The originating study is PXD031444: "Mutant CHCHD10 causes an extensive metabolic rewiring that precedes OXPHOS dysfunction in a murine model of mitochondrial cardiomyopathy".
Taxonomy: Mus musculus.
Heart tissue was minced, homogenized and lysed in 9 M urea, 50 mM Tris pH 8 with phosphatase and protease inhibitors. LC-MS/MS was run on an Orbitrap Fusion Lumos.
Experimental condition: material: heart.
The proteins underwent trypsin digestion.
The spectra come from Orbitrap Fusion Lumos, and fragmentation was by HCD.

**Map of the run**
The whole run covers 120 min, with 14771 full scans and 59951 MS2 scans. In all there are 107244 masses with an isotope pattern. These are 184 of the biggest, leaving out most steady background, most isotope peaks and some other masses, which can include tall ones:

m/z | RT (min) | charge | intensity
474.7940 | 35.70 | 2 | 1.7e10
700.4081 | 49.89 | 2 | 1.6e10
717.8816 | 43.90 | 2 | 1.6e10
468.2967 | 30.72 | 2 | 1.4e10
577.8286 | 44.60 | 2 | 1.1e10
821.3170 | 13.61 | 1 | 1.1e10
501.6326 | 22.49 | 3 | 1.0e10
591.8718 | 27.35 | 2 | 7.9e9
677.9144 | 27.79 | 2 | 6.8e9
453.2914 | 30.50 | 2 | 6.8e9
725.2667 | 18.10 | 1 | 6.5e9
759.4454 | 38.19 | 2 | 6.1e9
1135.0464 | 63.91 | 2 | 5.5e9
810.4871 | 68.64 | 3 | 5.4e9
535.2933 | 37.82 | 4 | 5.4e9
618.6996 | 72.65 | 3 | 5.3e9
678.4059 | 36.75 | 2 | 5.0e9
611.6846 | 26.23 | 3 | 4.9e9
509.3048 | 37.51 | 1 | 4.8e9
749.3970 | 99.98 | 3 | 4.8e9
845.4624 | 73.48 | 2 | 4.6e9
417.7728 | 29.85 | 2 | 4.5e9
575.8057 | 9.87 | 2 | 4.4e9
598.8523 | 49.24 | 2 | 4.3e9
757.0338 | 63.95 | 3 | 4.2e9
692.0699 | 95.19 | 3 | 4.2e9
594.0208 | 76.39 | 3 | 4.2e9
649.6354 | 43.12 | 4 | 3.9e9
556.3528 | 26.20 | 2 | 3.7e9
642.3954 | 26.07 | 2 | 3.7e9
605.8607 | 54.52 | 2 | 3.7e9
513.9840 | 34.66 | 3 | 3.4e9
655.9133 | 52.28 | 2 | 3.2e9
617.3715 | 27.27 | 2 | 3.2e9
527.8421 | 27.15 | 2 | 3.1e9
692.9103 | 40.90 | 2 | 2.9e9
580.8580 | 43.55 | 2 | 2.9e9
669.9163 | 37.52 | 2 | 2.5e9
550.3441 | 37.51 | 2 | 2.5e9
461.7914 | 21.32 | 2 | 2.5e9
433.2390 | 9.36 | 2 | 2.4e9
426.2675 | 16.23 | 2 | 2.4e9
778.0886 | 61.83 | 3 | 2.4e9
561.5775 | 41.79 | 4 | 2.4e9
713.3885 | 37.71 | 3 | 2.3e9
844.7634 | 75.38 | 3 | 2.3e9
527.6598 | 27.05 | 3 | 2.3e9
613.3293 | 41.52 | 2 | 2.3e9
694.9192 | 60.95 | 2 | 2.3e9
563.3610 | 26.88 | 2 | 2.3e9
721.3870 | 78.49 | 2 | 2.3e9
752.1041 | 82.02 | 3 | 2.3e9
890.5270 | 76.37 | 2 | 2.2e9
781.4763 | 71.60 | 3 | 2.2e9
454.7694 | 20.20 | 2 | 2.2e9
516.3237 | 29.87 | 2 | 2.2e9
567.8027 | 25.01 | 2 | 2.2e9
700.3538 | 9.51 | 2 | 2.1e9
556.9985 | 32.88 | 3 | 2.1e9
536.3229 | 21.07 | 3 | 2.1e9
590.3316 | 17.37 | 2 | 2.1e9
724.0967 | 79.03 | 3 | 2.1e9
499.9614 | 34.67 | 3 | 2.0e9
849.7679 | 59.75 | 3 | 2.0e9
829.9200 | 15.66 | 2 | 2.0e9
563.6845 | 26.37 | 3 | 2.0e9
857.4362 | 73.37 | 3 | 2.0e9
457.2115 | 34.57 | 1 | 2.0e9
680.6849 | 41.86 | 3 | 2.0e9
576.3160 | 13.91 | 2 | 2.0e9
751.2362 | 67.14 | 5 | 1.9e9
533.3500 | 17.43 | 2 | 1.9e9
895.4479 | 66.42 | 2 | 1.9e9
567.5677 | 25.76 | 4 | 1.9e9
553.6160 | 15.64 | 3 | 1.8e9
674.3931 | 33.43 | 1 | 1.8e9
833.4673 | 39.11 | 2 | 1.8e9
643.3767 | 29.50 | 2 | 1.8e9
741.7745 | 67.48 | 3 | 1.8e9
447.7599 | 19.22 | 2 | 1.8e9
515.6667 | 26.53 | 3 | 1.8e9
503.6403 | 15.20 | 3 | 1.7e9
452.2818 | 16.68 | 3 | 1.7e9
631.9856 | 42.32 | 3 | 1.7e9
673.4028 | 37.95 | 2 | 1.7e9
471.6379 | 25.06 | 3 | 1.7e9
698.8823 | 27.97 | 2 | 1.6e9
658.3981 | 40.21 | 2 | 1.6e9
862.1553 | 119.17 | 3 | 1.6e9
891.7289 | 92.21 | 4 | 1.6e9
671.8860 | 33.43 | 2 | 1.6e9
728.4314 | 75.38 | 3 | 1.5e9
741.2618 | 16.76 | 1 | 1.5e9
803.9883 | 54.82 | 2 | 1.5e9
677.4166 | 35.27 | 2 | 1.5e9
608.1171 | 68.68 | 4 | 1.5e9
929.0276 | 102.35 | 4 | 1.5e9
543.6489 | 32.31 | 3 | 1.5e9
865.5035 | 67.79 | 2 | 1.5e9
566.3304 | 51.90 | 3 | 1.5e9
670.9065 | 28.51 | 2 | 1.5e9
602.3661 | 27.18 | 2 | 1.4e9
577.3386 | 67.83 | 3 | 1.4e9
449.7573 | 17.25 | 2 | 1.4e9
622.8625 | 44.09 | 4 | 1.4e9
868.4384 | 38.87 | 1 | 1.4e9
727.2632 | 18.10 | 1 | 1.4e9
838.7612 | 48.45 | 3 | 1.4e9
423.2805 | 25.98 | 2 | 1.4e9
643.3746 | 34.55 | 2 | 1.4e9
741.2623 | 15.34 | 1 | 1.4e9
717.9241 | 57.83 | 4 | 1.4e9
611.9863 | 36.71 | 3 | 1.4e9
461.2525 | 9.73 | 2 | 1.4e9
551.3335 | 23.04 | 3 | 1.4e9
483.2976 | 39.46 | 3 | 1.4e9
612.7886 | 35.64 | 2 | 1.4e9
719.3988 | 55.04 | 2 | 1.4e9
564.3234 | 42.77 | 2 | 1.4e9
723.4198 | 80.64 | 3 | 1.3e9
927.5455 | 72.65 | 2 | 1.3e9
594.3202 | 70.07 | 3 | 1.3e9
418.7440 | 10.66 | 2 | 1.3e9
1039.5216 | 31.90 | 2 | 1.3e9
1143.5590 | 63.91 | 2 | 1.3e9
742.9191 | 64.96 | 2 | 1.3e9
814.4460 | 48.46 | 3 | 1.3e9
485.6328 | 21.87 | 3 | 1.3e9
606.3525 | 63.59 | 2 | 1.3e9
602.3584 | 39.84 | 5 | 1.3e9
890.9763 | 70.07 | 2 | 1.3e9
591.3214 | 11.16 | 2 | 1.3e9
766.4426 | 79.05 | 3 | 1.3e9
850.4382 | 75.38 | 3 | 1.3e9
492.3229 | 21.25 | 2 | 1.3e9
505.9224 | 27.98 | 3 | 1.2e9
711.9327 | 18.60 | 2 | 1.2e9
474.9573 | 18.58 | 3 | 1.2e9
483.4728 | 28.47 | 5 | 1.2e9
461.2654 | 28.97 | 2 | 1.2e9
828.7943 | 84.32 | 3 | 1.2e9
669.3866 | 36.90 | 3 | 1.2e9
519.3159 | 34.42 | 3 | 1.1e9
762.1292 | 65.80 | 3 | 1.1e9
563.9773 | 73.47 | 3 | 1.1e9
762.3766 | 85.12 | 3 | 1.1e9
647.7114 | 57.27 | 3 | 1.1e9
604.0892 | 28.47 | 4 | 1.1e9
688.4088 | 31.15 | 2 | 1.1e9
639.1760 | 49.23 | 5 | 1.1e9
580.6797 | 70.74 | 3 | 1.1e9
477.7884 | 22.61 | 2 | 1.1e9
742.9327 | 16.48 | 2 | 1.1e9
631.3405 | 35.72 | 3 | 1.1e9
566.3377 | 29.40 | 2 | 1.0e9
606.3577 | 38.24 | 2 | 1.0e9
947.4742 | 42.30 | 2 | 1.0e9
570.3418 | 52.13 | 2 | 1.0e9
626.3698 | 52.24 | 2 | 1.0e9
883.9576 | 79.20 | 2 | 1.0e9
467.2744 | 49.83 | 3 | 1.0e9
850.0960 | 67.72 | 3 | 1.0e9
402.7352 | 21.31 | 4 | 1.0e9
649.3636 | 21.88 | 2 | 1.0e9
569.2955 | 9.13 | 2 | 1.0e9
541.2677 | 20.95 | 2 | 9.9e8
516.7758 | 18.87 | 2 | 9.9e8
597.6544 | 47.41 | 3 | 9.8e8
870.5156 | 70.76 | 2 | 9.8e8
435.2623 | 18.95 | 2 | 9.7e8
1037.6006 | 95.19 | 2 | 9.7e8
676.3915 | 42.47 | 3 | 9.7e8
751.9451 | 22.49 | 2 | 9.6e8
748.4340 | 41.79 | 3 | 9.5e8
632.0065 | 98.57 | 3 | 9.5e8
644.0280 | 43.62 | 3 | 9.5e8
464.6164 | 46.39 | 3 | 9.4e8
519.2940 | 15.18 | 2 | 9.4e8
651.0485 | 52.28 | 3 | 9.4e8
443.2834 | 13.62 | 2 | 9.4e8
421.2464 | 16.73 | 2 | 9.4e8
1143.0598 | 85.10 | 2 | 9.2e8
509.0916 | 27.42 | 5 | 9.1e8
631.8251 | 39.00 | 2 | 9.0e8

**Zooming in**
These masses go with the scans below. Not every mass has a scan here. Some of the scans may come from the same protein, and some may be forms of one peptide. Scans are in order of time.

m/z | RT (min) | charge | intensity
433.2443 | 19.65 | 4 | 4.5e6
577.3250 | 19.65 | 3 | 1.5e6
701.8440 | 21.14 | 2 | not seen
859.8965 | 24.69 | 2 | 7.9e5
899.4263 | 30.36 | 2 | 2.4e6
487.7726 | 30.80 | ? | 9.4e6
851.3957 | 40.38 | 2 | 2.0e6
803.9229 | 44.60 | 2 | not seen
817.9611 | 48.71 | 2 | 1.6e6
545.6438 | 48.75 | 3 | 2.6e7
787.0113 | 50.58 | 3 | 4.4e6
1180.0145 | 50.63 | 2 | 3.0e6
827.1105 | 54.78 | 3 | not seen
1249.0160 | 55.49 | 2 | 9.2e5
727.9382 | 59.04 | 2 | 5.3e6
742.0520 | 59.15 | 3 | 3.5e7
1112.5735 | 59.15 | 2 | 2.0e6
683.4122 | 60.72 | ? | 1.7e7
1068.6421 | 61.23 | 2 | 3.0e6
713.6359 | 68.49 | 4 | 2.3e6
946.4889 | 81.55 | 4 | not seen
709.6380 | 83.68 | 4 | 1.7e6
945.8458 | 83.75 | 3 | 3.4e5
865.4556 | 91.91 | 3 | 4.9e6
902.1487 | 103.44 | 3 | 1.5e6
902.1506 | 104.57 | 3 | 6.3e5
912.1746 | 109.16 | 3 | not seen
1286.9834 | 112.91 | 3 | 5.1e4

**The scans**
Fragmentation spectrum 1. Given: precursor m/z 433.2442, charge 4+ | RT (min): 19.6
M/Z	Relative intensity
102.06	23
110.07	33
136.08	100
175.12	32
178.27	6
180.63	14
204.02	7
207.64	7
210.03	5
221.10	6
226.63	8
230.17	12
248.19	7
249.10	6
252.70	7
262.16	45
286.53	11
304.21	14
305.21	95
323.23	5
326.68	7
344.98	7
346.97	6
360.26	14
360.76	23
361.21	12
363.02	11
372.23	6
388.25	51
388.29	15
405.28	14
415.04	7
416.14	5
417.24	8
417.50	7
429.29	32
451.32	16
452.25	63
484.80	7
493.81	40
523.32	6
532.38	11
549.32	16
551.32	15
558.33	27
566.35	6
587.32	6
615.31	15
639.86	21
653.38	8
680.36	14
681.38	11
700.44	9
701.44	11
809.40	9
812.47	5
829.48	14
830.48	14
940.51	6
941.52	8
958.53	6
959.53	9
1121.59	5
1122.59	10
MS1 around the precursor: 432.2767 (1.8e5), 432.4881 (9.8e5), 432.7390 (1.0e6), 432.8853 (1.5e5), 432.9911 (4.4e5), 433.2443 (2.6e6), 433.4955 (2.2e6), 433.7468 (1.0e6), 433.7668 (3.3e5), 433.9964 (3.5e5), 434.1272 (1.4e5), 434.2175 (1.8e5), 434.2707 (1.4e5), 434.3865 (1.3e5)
Likeliest peptide: [+304.2071]-M[+15.9949]YEEHLK[+304.2071]R
Match confidence: almost certain, 99%
Protein: Enhancer of rudimentary homolog (Erh, P84089)
Ions assigned: 102.06 Imm-E, 110.07 Imm-H, 136.08 Imm-Y, 175.12 y1+, 286.53 y4+++, 304.21 y2++, 305.21 cleaved tag, 360.76 y3++, 417.24 p-CH4SO++++, 417.50 p-CH4SO++++ isotope, 429.29 y4++, 452.25 b1+, 484.80 y5-H2O++, 493.81 y5++, 549.32 y6-H2O++, 551.32 b2-CH4SO+, 558.33 y6++, 587.32 a2+, 615.31 b2+, 639.86 y7++, 680.36 b3-CH4SO+, 809.40 b4-CH4SO+

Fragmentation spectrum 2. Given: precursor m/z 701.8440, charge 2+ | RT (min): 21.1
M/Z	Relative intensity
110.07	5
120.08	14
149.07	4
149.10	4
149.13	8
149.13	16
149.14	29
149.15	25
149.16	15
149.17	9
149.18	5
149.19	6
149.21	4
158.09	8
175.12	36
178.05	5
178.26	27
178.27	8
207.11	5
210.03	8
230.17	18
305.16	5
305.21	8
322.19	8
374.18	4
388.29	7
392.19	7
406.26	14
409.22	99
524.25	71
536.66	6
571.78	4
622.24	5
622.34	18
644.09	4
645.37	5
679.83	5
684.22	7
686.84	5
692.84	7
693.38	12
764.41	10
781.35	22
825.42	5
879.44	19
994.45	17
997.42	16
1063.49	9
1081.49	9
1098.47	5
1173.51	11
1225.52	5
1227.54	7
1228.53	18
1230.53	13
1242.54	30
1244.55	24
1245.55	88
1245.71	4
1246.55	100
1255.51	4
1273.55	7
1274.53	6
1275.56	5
Likeliest peptide: [+304.2071]-TSEAADDSFR
Match confidence: almost certain, 99%
Protein: Chondroitin sulfate proteoglycan 4 (Cspg4, Q8VHY0)
Ions assigned: 120.08 Imm-F, 158.09 y1-NH3+, 175.12 y1+, 305.16 y2-NH3+, 305.21 cleaved tag, 322.19 y2+, 392.19 y3-NH3+, 406.26 b1+, 409.22 y3+, 524.25 y4+, 622.24 y5-NH3+, 622.34 b3+, 692.84 p-H2O++, 693.38 b4+, 764.41 b5+, 781.35 y7+, 879.44 b6+, 994.45 b7+, 997.42 y9+, 1063.49 b8-H2O+, 1081.49 b8+

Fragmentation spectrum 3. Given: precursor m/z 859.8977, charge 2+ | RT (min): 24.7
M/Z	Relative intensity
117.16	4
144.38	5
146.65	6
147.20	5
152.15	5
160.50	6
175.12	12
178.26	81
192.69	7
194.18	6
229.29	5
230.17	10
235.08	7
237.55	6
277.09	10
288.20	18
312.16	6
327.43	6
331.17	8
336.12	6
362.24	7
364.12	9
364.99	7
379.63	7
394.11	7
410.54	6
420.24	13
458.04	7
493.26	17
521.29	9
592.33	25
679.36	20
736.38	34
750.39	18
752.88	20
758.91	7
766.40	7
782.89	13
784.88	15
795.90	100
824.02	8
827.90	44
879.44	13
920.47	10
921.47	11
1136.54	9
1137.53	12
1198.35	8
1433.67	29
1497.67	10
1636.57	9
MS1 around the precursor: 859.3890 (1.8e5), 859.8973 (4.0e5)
Likeliest peptide: [+304.2071]-DTASGPSTDSM[+15.9949]ELS picked at isotope +1
Match confidence: almost certain, 99%
Protein: Cullin-associated NEDD8-dissociated protein 2 (Cand2, Q6ZQ73)
Ions assigned: 420.24 b1+, 521.29 b2+, 592.33 b3+, 679.36 b4+, 736.38 b5+, 920.47 b7+, 921.47 b7+ isotope, 1136.54 b9+, 1137.53 b9+ isotope

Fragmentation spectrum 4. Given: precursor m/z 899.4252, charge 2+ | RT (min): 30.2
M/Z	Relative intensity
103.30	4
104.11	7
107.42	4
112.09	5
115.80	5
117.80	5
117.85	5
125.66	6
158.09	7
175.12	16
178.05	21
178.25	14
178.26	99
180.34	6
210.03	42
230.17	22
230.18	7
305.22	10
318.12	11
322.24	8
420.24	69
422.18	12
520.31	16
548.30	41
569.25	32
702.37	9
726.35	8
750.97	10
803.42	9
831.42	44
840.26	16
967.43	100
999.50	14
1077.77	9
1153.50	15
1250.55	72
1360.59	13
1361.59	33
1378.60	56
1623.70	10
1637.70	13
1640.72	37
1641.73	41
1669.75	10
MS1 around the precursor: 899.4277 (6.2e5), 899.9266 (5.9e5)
Likeliest peptide: [+304.2071]-DQPGEPATEFSC[+57.0215]R
Match confidence: almost certain, 99%
Protein: Chondroitin sulfate proteoglycan 4 (Cspg4, Q8VHY0)
Ions assigned: 112.09 Imm-R-NH3, 158.09 y1-NH3+, 175.12 y1+, 305.22 cleaved tag, 318.12 y2-NH3+, 420.24 b1+, 422.18 y3+, 520.31 a2+, 548.30 b2+, 569.25 y4+, 702.37 b4+, 803.42 a5+, 831.42 b5+, 967.43 y8+, 999.50 b7+, 1153.50 y10+, 1250.55 y11+, 1360.59 y12-H2O+, 1361.59 y12-NH3+, 1378.60 y12+

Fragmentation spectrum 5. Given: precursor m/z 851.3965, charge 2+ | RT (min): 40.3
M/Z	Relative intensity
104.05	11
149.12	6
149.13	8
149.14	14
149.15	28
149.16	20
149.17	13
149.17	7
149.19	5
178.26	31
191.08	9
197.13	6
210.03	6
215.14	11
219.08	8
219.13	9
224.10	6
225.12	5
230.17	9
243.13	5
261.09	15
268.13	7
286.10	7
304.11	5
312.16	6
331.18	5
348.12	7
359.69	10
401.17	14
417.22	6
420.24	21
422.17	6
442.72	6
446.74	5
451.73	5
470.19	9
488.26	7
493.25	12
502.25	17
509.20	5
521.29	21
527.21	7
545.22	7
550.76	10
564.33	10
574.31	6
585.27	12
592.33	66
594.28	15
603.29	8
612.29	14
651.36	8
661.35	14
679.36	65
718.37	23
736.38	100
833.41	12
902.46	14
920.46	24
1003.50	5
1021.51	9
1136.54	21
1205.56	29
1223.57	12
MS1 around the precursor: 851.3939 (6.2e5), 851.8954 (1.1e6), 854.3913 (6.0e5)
Likeliest peptide: [+304.2071]-DTASGPSTDSMELS
Match confidence: almost certain, 99%
Protein: Cullin-associated NEDD8-dissociated protein 2 (Cand2, Q6ZQ73)
Ions assigned: 104.05 Imm-M, 191.08 int(SM-CO), 215.14 int(EL-CO), 219.08 int(SM), 219.13 y2+, 225.12 int(EL-H2O), 243.13 int(EL), 261.09 int(ME), 286.10 int(STD-H2O), 304.11 int(STD), 348.12 int(SME), 401.17 int(PSTD), 420.24 b1+, 521.29 b2+, 564.33 a3+, 574.31 b3-H2O+, 592.33 b3+, 651.36 a4+, 661.35 b4-H2O+, 679.36 b4+, 718.37 b5-H2O+, 736.38 b5+, 902.46 b7-H2O+, 920.46 b7+, 1003.50 b8-H2O+, 1021.51 b8+, 1136.54 b9+, 1205.56 b10-H2O+, 1223.57 b10+

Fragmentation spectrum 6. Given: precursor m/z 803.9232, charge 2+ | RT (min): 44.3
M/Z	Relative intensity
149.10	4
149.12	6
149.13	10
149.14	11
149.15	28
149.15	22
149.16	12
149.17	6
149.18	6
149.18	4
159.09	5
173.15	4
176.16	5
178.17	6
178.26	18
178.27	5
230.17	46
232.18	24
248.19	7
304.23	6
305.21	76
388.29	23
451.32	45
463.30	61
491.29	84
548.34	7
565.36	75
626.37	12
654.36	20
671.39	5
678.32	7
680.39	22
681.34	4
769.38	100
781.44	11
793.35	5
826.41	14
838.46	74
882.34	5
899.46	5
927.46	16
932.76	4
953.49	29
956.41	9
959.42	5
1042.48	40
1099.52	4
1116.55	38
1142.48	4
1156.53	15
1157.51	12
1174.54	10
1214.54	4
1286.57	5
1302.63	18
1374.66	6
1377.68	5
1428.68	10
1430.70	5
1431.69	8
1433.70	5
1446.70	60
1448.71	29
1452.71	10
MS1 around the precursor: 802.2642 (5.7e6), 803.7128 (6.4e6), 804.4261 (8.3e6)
Likeliest peptide: [+304.2071]-WYN[+0.9840]GTDNK[+304.2071]
Match confidence: almost certain, 99%
Protein: Aspartate aminotransferase, cytoplasmic (Got1, P05201)
Ions assigned: 159.09 Imm-W, 305.21 cleaved tag, 451.32 y1+, 463.30 a1+, 491.29 b1+, 548.34 y2-NH3+, 565.36 y2+, 626.37 a2+, 654.36 b2+, 680.39 y3+, 769.38 b3+, 781.44 y4+, 826.41 b4+, 838.46 y5+, 899.46 a5+, 927.46 b5+, 953.49 y6+, 1042.48 b6+, 1099.52 y7-NH3+, 1116.55 y7+, 1156.53 b7+

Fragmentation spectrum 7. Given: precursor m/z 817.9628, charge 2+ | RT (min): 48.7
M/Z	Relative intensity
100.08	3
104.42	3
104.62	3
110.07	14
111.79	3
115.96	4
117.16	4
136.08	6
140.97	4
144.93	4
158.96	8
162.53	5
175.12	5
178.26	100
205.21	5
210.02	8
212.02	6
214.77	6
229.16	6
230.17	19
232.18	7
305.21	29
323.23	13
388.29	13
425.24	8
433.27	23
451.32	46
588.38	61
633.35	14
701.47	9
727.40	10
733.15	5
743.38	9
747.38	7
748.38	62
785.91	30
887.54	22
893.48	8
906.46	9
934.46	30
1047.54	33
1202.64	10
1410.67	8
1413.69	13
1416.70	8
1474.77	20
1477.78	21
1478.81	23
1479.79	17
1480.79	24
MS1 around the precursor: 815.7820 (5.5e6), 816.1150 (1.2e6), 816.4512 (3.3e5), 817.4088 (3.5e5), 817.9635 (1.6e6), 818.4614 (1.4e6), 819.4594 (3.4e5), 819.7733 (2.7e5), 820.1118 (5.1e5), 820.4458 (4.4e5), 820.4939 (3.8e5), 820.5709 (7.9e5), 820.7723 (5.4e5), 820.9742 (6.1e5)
Likeliest peptide: [+304.2071]-QAEDWLHK[+304.2071]
Match confidence: almost certain, 99%
Protein: Elongation factor Ts, mitochondrial (Tsfm, Q9CZR8)
Ions assigned: 110.07 Imm-H, 305.21 cleaved tag, 433.27 b1+, 451.32 y1+, 588.38 y2+, 633.35 b3+, 701.47 y3+, 748.38 b4+, 887.54 y4+, 906.46 a5+, 934.46 b5+, 1047.54 b6+, 1202.64 y7+

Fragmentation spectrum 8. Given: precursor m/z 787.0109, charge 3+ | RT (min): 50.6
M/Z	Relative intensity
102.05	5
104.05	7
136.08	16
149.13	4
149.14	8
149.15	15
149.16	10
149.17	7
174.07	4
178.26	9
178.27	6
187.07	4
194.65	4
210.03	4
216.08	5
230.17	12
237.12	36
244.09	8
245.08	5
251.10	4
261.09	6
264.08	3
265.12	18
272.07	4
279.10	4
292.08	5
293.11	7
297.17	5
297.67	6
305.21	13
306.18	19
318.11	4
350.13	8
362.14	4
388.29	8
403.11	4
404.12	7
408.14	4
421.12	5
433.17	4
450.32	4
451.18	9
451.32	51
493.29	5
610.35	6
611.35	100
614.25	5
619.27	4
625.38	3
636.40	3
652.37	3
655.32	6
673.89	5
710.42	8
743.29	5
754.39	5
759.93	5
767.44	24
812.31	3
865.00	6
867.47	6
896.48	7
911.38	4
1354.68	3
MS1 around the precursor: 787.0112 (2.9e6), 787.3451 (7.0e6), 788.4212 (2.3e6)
Likeliest peptide: TYADYESVNEC[+57.0215]MEGVC[+57.0215]K[+304.2071]
Match confidence: almost certain, 99%
Protein: Enhancer of rudimentary homolog (Erh, P84089)
Ions assigned: 102.05 Imm-E, 104.05 Imm-M, 136.08 Imm-Y, 187.07 int(AD), 237.12 a2+, 244.09 int(NE), 251.10 int(DY-CO), 261.09 int(ME), 264.08 int(C[+57.0215]M-CO), 265.12 b2+, 279.10 int(DY), 292.08 int(C[+57.0215]M), 293.11 int(YE), 297.67 y2-NH3++, 305.21 cleaved tag, 306.18 y2++, 318.11 int(MEG), 350.13 int(YAD), 403.11 int(EC[+57.0215]M-H2O), 404.12 int(NEC[+57.0215]), 408.14 int(DYE), 421.12 int(EC[+57.0215]M), 433.17 b4-H2O+, 451.18 b4+, 451.32 y1+, 611.35 y2+, 614.25 b5+, 710.42 y3+, 743.29 b6+, 767.44 y4+, 812.31 b7-H2O+, 896.48 y5+, 911.38 b8-H2O+

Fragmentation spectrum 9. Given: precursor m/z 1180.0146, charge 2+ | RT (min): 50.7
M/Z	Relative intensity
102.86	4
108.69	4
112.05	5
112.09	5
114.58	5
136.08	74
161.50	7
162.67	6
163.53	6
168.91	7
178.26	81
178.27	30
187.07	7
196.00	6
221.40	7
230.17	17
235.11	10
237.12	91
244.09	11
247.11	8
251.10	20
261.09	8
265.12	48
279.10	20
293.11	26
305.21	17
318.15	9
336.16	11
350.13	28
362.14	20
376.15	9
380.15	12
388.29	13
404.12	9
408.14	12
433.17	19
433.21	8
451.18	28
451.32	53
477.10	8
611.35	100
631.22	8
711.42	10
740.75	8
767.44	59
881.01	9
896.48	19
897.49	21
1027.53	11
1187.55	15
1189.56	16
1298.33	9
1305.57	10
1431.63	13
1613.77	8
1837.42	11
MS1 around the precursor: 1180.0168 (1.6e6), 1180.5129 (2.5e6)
Same neutral mass as scan 8, at another charge and at about the same time. Shared peaks include that scan's b2+, b4+, y1+, y2+, y4+ and y5+.
Likeliest peptide: TYADYESVNEC[+57.0215]MEGVC[+57.0215]K[+304.2071]
Match confidence: almost certain, 99%
Protein: Enhancer of rudimentary homolog (Erh, P84089)
Ions assigned: 136.08 Imm-Y, 187.07 int(AD), 235.11 int(YA), 237.12 a2+, 244.09 int(NE), 247.11 b2-H2O+, 251.10 int(DY-CO), 261.09 int(ME), 265.12 b2+, 279.10 int(DY), 293.11 int(YE), 305.21 cleaved tag, 318.15 b3-H2O+, 336.16 b3+, 350.13 int(YAD), 362.14 int(YES-H2O), 380.15 int(YES), 404.12 int(NEC[+57.0215]), 408.14 int(DYE), 433.17 b4-H2O+, 451.18 b4+, 451.32 y1+, 611.35 y2+, 767.44 y4+, 896.48 y5+, 897.49 y5+ isotope, 1027.53 y6+, 1187.55 y7+

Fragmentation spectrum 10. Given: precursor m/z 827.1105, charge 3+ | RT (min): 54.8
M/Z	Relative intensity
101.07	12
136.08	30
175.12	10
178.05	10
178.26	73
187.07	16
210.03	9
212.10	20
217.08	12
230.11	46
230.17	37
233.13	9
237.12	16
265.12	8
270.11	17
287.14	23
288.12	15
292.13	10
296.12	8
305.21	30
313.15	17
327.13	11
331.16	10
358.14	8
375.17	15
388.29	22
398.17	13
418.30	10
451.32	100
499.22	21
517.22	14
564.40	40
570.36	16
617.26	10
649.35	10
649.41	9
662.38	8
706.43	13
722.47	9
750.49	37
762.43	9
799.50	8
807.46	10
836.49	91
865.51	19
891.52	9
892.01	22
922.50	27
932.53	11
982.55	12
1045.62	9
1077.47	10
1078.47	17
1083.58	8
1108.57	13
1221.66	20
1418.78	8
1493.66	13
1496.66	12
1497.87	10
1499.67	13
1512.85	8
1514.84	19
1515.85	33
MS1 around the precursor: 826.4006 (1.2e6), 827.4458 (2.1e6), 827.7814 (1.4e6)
Likeliest peptide: ADTQTYQPYNK[+304.2071]DWIK[+304.2071]
Match confidence: almost certain, 99%
Protein: Enhancer of rudimentary homolog (Erh, P84089)
Ions assigned: 101.07 Imm-Q, 136.08 Imm-Y, 187.07 b2+, 270.11 b3-H2O+, 288.12 b3+, 305.21 cleaved tag, 313.15 int(TQT-H2O), 331.16 int(TQT), 375.17 int(PYN), 398.17 b4-H2O+, 451.32 y1+, 499.22 b5-H2O+, 517.22 b5+, 564.40 y2+, 649.41 y5++, 662.38 int(NK[+304.2071]D), 706.43 y6++, 750.49 y3+, 807.46 int(PYNK[+304.2071]), 836.49 y8++, 865.51 y4+, 891.52 y9-H2O++, 892.01 y9-NH3++, 922.50 int(PYNK[+304.2071]D), 1108.57 int(PYNK[+304.2071]DW)

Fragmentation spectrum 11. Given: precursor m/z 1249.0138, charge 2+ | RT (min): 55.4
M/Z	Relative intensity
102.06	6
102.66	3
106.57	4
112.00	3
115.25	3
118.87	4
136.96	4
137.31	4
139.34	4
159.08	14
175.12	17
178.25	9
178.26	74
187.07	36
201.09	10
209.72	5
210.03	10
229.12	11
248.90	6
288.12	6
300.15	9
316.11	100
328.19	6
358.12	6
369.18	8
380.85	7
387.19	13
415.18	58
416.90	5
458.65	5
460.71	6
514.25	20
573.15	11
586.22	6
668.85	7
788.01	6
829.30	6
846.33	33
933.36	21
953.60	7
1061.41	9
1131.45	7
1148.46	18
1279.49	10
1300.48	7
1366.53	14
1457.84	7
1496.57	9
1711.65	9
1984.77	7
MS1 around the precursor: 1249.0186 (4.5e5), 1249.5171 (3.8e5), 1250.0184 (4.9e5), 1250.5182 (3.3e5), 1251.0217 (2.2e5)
Likeliest peptide: no peptide assigned

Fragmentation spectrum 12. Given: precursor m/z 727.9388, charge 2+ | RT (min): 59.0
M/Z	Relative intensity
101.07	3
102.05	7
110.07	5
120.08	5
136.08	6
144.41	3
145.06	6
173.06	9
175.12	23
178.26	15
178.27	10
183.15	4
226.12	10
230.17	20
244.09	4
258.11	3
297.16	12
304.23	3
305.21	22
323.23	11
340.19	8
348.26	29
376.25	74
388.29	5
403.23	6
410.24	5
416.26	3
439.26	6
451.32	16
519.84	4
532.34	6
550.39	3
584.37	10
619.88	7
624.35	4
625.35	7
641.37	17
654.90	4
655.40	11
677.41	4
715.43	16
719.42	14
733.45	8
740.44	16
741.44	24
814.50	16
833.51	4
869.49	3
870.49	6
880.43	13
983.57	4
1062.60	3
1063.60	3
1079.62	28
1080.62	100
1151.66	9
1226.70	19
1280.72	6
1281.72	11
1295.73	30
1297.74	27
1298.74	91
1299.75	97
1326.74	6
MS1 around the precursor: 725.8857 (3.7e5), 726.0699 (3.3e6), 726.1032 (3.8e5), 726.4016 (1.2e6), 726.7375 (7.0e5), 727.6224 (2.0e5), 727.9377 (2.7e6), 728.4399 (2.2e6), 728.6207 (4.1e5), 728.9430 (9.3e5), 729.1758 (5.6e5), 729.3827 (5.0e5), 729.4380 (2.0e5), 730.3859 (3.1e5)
Likeliest peptide: [+304.2071]-APLEVPQALGR
Match confidence: almost certain, 99%
Protein: Chondroitin sulfate proteoglycan 4 (Cspg4, Q8VHY0)
Ions assigned: 101.07 Imm-Q, 102.05 Imm-E, 175.12 y1+, 297.16 int(PQA), 305.21 cleaved tag, 340.19 int(PLE), 348.26 a1+, 376.25 b1+, 410.24 int(PQAL), 416.26 y4+, 439.26 int(PLEV), 624.35 y6-NH3+, 641.37 y6+, 715.43 b4+, 719.42 p-NH3++, 740.44 y7+, 814.50 b5+, 869.49 y8+, 1062.60 y10-NH3+, 1079.62 y10+

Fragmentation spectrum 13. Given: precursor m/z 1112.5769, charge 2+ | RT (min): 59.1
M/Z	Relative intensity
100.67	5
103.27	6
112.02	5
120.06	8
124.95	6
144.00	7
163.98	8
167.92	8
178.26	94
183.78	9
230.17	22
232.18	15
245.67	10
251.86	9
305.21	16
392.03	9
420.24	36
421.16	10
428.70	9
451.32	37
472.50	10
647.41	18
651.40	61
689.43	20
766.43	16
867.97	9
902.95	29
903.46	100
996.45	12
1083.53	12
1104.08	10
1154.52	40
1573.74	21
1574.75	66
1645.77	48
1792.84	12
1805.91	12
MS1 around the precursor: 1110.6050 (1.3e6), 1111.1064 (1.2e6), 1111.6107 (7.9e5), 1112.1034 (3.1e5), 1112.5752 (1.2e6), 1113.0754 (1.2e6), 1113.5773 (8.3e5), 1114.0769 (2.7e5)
Likeliest peptide: [+304.2071]-DIRPYC[+57.0215]YWDAEK[+304.2071]
Match confidence: highly likely, 90%
Protein: Aspartate aminotransferase, cytoplasmic (Got1, P05201)
Ions assigned: 305.21 cleaved tag, 420.24 b1+, 421.16 int(PYC[+57.0215]), 451.32 y1+, 651.40 y3+, 689.43 b3+, 766.43 y4+, 902.95 y11++, 1573.74 b9+

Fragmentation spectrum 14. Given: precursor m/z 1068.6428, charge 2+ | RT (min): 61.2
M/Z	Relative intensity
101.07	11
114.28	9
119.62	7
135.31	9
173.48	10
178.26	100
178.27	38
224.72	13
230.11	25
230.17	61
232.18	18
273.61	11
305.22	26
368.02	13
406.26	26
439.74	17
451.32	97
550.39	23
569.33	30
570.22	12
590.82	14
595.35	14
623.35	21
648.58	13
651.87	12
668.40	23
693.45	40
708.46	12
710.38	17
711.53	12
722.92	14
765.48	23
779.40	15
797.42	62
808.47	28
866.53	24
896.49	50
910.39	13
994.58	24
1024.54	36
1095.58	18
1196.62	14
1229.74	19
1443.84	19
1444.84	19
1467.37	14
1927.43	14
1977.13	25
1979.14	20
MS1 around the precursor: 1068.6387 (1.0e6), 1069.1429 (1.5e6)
Likeliest peptide: [+304.2071]-TYVEK[+304.2071]VDELK[+304.2071]
Match confidence: almost certain, 99%
Protein: Acyl-CoA-binding protein (Dbi, P31786)
Ions assigned: 305.22 cleaved tag, 406.26 b1+, 451.32 y1+, 569.33 b2+, 668.40 b3+, 693.45 y3+, 808.47 y4+, 1229.74 b5+, 1443.84 b7+, 1444.84 b7+ isotope

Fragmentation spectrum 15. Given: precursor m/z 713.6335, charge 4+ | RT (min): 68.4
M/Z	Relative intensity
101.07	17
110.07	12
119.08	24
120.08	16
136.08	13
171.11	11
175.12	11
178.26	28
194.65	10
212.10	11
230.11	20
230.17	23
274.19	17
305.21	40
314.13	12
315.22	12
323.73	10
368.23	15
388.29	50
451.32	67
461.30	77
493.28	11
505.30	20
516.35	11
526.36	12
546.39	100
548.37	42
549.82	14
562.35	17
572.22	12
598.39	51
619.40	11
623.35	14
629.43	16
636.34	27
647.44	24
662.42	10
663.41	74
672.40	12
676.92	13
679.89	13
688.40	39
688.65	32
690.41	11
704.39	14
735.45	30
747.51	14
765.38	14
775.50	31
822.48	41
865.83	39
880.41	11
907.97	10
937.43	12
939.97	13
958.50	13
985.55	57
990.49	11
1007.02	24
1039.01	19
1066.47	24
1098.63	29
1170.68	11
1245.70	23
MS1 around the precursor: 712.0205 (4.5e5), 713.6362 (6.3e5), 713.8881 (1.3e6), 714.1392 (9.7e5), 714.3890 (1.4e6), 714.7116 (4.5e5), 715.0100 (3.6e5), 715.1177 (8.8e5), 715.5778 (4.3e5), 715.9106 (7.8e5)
Likeliest peptide: LK[+304.2071]TQPTDEEM[+15.9949]LFIYSHFK[+304.2071]
Match confidence: almost certain, 99%
Protein: Acyl-CoA-binding protein (Dbi, P31786)
Ions assigned: 101.07 Imm-Q, 110.07 Imm-H, 120.08 Imm-F, 136.08 Imm-Y, 212.10 int(TQ-H2O), 230.11 int(TQ), 305.21 cleaved tag, 314.13 int(PTD), 315.22 b3-H2O++, 368.23 y3++, 451.32 y1+, 493.28 y5++, 546.39 b2+, 549.82 y6++, 572.22 int(PTDEE), 598.39 y2+, 623.35 y7++, 629.43 b3-H2O+, 647.44 b3+, 662.42 int(K[+304.2071]TQ), 679.89 y8++, 735.45 y3+, 747.51 a4+, 775.50 b4+, 822.48 y4+, 907.97 y12-CH4SO++, 939.97 y12++, 958.50 y13-CH4SO++, 985.55 y5+, 990.49 y13++, 1007.02 b14-NH3++, 1039.01 y14++, 1098.63 y6+, 1245.70 y7+

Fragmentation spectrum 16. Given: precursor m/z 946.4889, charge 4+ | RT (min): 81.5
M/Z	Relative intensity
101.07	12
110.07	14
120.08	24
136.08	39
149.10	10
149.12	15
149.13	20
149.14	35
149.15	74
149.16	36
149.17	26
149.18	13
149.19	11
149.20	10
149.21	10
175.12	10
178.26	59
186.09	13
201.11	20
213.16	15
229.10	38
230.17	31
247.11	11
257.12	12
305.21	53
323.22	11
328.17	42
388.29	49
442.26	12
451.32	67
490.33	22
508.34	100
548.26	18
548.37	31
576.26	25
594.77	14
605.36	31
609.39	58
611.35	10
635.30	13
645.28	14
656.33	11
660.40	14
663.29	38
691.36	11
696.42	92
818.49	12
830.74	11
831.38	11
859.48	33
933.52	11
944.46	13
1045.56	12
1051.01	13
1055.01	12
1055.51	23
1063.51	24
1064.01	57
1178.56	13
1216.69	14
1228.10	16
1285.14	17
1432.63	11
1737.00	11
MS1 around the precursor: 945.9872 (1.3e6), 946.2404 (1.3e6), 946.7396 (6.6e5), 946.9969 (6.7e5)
Likeliest peptide: none found

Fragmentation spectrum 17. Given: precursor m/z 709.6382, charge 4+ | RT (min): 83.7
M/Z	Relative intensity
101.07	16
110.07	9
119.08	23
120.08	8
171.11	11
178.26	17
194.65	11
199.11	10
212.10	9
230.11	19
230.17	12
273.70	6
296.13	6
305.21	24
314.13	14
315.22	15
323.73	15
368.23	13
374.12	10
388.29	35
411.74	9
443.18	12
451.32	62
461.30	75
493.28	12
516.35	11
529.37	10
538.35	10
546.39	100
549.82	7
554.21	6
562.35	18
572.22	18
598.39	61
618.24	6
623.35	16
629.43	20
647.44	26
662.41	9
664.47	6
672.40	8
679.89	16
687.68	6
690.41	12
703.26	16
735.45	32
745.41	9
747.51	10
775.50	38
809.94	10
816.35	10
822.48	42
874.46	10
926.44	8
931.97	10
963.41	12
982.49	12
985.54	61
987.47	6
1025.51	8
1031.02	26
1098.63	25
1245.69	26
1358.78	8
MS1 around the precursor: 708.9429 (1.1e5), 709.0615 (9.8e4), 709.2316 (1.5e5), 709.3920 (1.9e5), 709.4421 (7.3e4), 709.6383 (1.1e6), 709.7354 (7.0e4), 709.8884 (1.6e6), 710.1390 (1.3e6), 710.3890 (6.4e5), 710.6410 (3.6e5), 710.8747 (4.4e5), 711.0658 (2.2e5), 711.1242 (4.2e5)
Compared with scan 15, this peptide measures about 15.98 Da lighter. The peaks in common include that scan's y4+, y5+, y5++, y6+, y6++, y7+, y7++ and y8++. Shifted by that mass, divided by the ion's charge: scan 15's y12++ to 931.97, y13++ to 982.49, y14++ to 1031.02.
Likeliest peptide: LK[+304.2071]TQPTDEEMLFIYSHFK[+304.2071]
Match confidence: almost certain, 99%
Protein: Acyl-CoA-binding protein (Dbi, P31786)
Ions assigned: 101.07 Imm-Q, 110.07 Imm-H, 120.08 Imm-F, 171.11 int(PT-CO), 199.11 int(PT), 212.10 int(TQ-H2O), 230.11 int(TQ), 273.70 b2++, 296.13 int(PTD-H2O), 305.21 cleaved tag, 314.13 int(PTD), 315.22 b3-H2O++, 368.23 y3++, 374.12 int(DEE), 411.74 y4++, 443.18 int(PTDE), 451.32 y1+, 493.28 y5++, 529.37 b2-NH3+, 546.39 b2+, 549.82 y6++, 572.22 int(PTDEE), 598.39 y2+, 623.35 y7++, 629.43 b3-H2O+, 647.44 b3+, 662.41 int(K[+304.2071]TQ), 679.89 y8++, 687.68 y14+++, 703.26 int(PTDEEM), 735.45 y3+, 745.41 y9++, 747.51 a4+, 775.50 b4+, 809.94 y10++, 822.48 y4+, 874.46 y11++, 931.97 y12++, 982.49 y13++, 985.54 y5+, 1031.02 y14++, 1098.63 y6+, 1245.69 y7+, 1358.78 y8+

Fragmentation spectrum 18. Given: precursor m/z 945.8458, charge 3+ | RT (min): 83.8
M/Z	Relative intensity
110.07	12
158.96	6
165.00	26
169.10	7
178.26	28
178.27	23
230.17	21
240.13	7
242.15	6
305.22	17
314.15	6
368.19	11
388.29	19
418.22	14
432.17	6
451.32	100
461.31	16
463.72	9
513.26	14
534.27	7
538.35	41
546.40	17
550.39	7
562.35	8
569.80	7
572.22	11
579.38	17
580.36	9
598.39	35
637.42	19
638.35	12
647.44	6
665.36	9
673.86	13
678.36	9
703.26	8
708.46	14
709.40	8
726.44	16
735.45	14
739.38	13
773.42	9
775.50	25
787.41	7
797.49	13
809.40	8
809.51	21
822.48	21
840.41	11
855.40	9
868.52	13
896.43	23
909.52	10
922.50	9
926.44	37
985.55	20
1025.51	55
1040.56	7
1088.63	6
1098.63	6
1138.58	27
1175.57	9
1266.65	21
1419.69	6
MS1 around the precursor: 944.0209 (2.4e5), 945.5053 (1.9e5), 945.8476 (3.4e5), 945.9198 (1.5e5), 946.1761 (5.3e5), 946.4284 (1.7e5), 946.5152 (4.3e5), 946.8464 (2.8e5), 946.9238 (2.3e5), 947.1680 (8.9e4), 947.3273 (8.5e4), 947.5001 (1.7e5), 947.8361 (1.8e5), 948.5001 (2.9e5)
Same neutral mass as scan 17, at another charge and at about the same time. Shared peaks include scan 17's b3+, b4+, y1+, y2+, y3+, y4+, y5+ and y6+.
Likeliest peptide: LK[+304.2071]TQPTDEEMLFIYSHFK[+304.2071]
Match confidence: almost certain, 99%
Protein: Acyl-CoA-binding protein (Dbi, P31786)
Ions assigned: 110.07 Imm-H, 305.22 cleaved tag, 451.32 y1+, 546.40 b2+, 572.22 int(PTDEE), 598.39 y2+, 647.44 b3+, 673.86 b9++, 703.26 int(PTDEEM), 735.45 y3+, 739.38 b10++, 775.50 b4+, 787.41 b11-NH3++, 822.48 y4+, 985.55 y5+, 1088.63 b7+, 1098.63 y6+

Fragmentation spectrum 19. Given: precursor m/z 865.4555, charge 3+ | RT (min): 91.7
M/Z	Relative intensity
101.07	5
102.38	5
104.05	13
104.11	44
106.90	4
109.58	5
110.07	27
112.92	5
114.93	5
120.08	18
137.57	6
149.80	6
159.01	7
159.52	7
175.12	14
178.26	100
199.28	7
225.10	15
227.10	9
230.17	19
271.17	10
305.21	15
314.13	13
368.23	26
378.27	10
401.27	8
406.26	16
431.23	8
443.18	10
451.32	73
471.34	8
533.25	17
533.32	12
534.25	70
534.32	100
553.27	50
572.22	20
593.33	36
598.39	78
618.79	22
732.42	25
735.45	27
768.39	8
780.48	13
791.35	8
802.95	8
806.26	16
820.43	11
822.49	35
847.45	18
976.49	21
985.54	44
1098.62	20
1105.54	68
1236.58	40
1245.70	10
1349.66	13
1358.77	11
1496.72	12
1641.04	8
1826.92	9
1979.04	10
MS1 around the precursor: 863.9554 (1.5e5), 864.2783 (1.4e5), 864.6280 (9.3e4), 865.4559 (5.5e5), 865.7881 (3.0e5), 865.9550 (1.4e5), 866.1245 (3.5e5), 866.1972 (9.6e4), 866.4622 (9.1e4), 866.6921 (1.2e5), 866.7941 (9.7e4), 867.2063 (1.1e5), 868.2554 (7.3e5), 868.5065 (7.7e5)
Compared with scan 18, this peptide measures about 241.17 Da lighter. Recurring here: that scan's y1+, y2+, y3+, y4+, y5+ and y6+. Shifted by that mass: that scan's b3+ to 406.26 (b1+ here), b4+ to 534.32 (b2+ here), b7+ to 847.45 (b5+ here).
Likeliest peptide: [+304.2071]-TQPTDEEMLFIYSHFK[+304.2071]
Match confidence: almost certain, 99%
Protein: Acyl-CoA-binding protein (Dbi, P31786)
Ions assigned: 101.07 Imm-Q, 104.05 Imm-M, 110.07 Imm-H, 120.08 Imm-F, 225.10 int(SH), 305.21 cleaved tag, 314.13 int(PTD), 368.23 y3++, 378.27 a1+, 406.26 b1+, 443.18 int(PTDE), 451.32 y1+, 534.32 b2+, 572.22 int(PTDEE), 598.39 y2+, 732.42 b4+, 735.45 y3+, 822.49 y4+, 847.45 b5+, 976.49 b6+, 985.54 y5+, 1098.62 y6+, 1105.54 b7+, 1236.58 b8+, 1245.70 y7+, 1349.66 b9+, 1358.77 y8+, 1496.72 b10+

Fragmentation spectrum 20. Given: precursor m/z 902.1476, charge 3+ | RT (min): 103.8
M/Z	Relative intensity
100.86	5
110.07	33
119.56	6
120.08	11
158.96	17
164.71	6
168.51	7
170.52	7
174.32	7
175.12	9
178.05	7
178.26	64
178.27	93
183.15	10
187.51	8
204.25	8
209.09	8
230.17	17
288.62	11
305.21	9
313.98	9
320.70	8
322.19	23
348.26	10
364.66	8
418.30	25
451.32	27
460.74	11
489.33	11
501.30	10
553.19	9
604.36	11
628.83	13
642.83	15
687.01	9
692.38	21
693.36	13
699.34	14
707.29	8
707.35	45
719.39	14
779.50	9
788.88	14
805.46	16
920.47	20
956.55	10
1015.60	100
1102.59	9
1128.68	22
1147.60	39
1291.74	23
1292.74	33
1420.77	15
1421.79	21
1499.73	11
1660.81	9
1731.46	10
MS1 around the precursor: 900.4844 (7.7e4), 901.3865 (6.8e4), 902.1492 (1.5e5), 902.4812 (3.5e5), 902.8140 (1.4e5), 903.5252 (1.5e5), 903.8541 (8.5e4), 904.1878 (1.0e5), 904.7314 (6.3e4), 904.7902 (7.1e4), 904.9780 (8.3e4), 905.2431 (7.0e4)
Likeliest peptide: [+304.2071]-IAN[+0.9840]DNSLNHEYLPILGLAEFR
Match confidence: almost certain, 99%
Protein: Aspartate aminotransferase, cytoplasmic (Got1, P05201)
Ions assigned: 110.07 Imm-H, 120.08 Imm-F, 175.12 y1+, 305.21 cleaved tag, 322.19 y2+, 418.30 b1+, 489.33 b2+, 604.36 b3+, 642.83 b9++, 692.38 y6+, 707.35 b10++, 719.39 b4+, 788.88 b11++, 805.46 y7+, 920.47 b6+, 1015.60 y9+, 1128.68 y10+, 1147.60 b8+, 1291.74 y11+, 1292.74 y11+ isotope, 1420.77 y12+

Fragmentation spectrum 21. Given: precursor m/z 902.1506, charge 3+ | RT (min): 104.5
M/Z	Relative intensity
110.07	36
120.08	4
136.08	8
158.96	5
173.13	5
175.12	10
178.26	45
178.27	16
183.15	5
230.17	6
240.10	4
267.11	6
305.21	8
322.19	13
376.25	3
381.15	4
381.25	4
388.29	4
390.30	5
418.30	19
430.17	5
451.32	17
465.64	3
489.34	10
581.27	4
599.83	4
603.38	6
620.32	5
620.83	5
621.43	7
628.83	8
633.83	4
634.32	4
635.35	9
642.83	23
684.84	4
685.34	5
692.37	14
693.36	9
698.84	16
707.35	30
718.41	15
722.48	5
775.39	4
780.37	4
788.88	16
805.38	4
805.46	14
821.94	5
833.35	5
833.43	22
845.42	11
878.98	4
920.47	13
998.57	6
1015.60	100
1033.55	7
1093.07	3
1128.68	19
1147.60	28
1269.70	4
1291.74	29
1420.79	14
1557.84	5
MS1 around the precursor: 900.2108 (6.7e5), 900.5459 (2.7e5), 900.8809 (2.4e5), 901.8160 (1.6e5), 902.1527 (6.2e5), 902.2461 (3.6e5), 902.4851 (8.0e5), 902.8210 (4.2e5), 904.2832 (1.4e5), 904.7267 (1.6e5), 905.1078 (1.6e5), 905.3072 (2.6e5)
The same precursor as scan 20. A modification may sit on another residue here, which would move the fragments between the two sites. Recurring here: scan 20's y1+, y2+, y6+, y7+, y9+, y10+, y11+ and y12+.
Likeliest peptide: [+304.2071]-IANDN[+0.9840]SLNHEYLPILGLAEFR
Match confidence: almost certain, 99%
Protein: Aspartate aminotransferase, cytoplasmic (Got1, P05201)
Ions assigned: 110.07 Imm-H, 120.08 Imm-F, 136.08 Imm-Y, 175.12 y1+, 267.11 int(HE), 305.21 cleaved tag, 322.19 y2+, 381.15 int(NHE), 381.25 int(PILG), 390.30 a1+, 418.30 b1+, 430.17 int(HEY), 489.34 b2+, 603.38 b3+, 633.83 b9-H2O++, 634.32 b9-NH3++, 635.35 y5+, 642.83 b9++, 692.37 y6+, 698.84 b10-NH3++, 707.35 b10++, 718.41 b4+, 780.37 b11-NH3++, 788.88 b11++, 805.46 y7+, 833.43 b5+, 845.42 b12++, 920.47 b6+, 998.57 y9-NH3+, 1015.60 y9+, 1033.55 b7+, 1128.68 y10+, 1147.60 b8+, 1291.74 y11+, 1420.79 y12+, 1557.84 y13+

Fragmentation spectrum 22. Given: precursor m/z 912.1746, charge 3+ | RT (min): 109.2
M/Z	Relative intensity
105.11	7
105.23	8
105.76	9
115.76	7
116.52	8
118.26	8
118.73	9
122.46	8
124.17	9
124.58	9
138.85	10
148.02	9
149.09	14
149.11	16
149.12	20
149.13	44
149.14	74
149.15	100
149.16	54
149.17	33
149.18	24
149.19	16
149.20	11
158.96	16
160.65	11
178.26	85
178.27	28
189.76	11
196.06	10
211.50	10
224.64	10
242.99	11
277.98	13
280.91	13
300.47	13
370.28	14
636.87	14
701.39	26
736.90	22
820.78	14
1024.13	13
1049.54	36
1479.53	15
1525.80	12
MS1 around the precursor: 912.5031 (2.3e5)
Likeliest peptide: [+304.2071]-RDQLEVVQEAVLPADIMFSLR picked at isotope +1
Match confidence: about even, 60%
Next best: something else (about even, 40%)
Protein: Chondroitin sulfate proteoglycan 4 (Cspg4, Q8VHY0), if the peptide is right
Ions assigned: 636.87 b8++, 701.39 b9++, 736.90 b10++, 1049.54 y9+

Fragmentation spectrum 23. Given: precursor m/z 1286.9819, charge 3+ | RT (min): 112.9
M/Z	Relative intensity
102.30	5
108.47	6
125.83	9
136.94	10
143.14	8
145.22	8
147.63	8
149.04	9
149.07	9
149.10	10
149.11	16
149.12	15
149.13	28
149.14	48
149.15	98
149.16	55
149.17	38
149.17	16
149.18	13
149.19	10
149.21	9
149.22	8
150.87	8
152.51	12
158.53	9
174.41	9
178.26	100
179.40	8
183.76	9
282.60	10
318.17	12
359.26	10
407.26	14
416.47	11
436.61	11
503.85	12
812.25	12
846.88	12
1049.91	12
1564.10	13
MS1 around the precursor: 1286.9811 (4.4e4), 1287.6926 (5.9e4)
Likeliest peptide: no reliable match

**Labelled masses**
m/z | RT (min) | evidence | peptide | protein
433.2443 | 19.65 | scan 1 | [+304.2071]-M[+15.9949]YEEHLK[+304.2071]R | Erh
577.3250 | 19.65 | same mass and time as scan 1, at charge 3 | [+304.2071]-M[+15.9949]YEEHLK[+304.2071]R | Erh
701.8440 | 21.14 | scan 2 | [+304.2071]-TSEAADDSFR | Cspg4
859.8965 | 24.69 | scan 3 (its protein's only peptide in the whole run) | [+304.2071]-DTASGPSTDSM[+15.9949]ELS picked at isotope +1 | Cand2 (rests on one peptide)
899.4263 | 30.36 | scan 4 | [+304.2071]-DQPGEPATEFSC[+57.0215]R | Cspg4
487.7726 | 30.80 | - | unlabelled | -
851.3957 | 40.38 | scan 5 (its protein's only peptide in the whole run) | [+304.2071]-DTASGPSTDSMELS | Cand2 (rests on one peptide)
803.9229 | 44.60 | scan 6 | [+304.2071]-WYN[+0.9840]GTDNK[+304.2071] | Got1
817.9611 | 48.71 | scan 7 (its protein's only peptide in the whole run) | [+304.2071]-QAEDWLHK[+304.2071] | Tsfm (rests on one peptide)
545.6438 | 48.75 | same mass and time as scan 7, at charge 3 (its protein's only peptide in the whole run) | [+304.2071]-QAEDWLHK[+304.2071] | Tsfm (rests on one peptide)
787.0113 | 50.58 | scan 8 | TYADYESVNEC[+57.0215]MEGVC[+57.0215]K[+304.2071] | Erh
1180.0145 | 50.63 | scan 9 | TYADYESVNEC[+57.0215]MEGVC[+57.0215]K[+304.2071] | Erh
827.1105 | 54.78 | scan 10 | ADTQTYQPYNK[+304.2071]DWIK[+304.2071] | Erh
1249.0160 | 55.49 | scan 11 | unlabelled | -
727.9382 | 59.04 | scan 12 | [+304.2071]-APLEVPQALGR | Cspg4
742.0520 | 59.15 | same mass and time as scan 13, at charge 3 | [+304.2071]-DIRPYC[+57.0215]YWDAEK[+304.2071] | Got1
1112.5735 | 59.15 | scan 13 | [+304.2071]-DIRPYC[+57.0215]YWDAEK[+304.2071] | Got1
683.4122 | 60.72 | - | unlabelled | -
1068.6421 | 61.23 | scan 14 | [+304.2071]-TYVEK[+304.2071]VDELK[+304.2071] | Dbi
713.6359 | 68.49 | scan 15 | LK[+304.2071]TQPTDEEM[+15.9949]LFIYSHFK[+304.2071] | Dbi
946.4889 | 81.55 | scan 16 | unlabelled | -
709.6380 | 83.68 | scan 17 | LK[+304.2071]TQPTDEEMLFIYSHFK[+304.2071] | Dbi
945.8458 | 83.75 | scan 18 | LK[+304.2071]TQPTDEEMLFIYSHFK[+304.2071] | Dbi
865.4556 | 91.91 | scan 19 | [+304.2071]-TQPTDEEMLFIYSHFK[+304.2071] | Dbi
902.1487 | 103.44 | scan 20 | [+304.2071]-IAN[+0.9840]DNSLNHEYLPILGLAEFR | Got1
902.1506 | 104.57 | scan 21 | [+304.2071]-IANDN[+0.9840]SLNHEYLPILGLAEFR | Got1
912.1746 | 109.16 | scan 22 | [+304.2071]-RDQLEVVQEAVLPADIMFSLR picked at isotope +1 (uncertain) | Cspg4, if the peptide is right
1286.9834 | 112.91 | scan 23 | unlabelled | -

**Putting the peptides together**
- Scans 1, 8, 9 and 10: 3 peptides of Enhancer of rudimentary homolog (Erh, P84089). These scans cover residues 18-42 and 74-88 of its 104 residues.
- Scans 2, 4 and 12: 3 peptides of Chondroitin sulfate proteoglycan 4 (Cspg4, Q8VHY0). These scans cover residues 608-620, 870-879 and 1953-1963 of its 2327 residues. Scan 22 may belong here too.
- Scans 6, 13, 20 and 21: 3 peptides of Aspartate aminotransferase, cytoplasmic (Got1, P05201). These scans cover residues 61-81, 123-130 and 155-166 of its 413 residues.
- Scans 14, 15, 17, 18 and 19: 3 peptides of Acyl-CoA-binding protein (Dbi, P31786). These scans cover residues 16-33 and 73-82 of its 87 residues.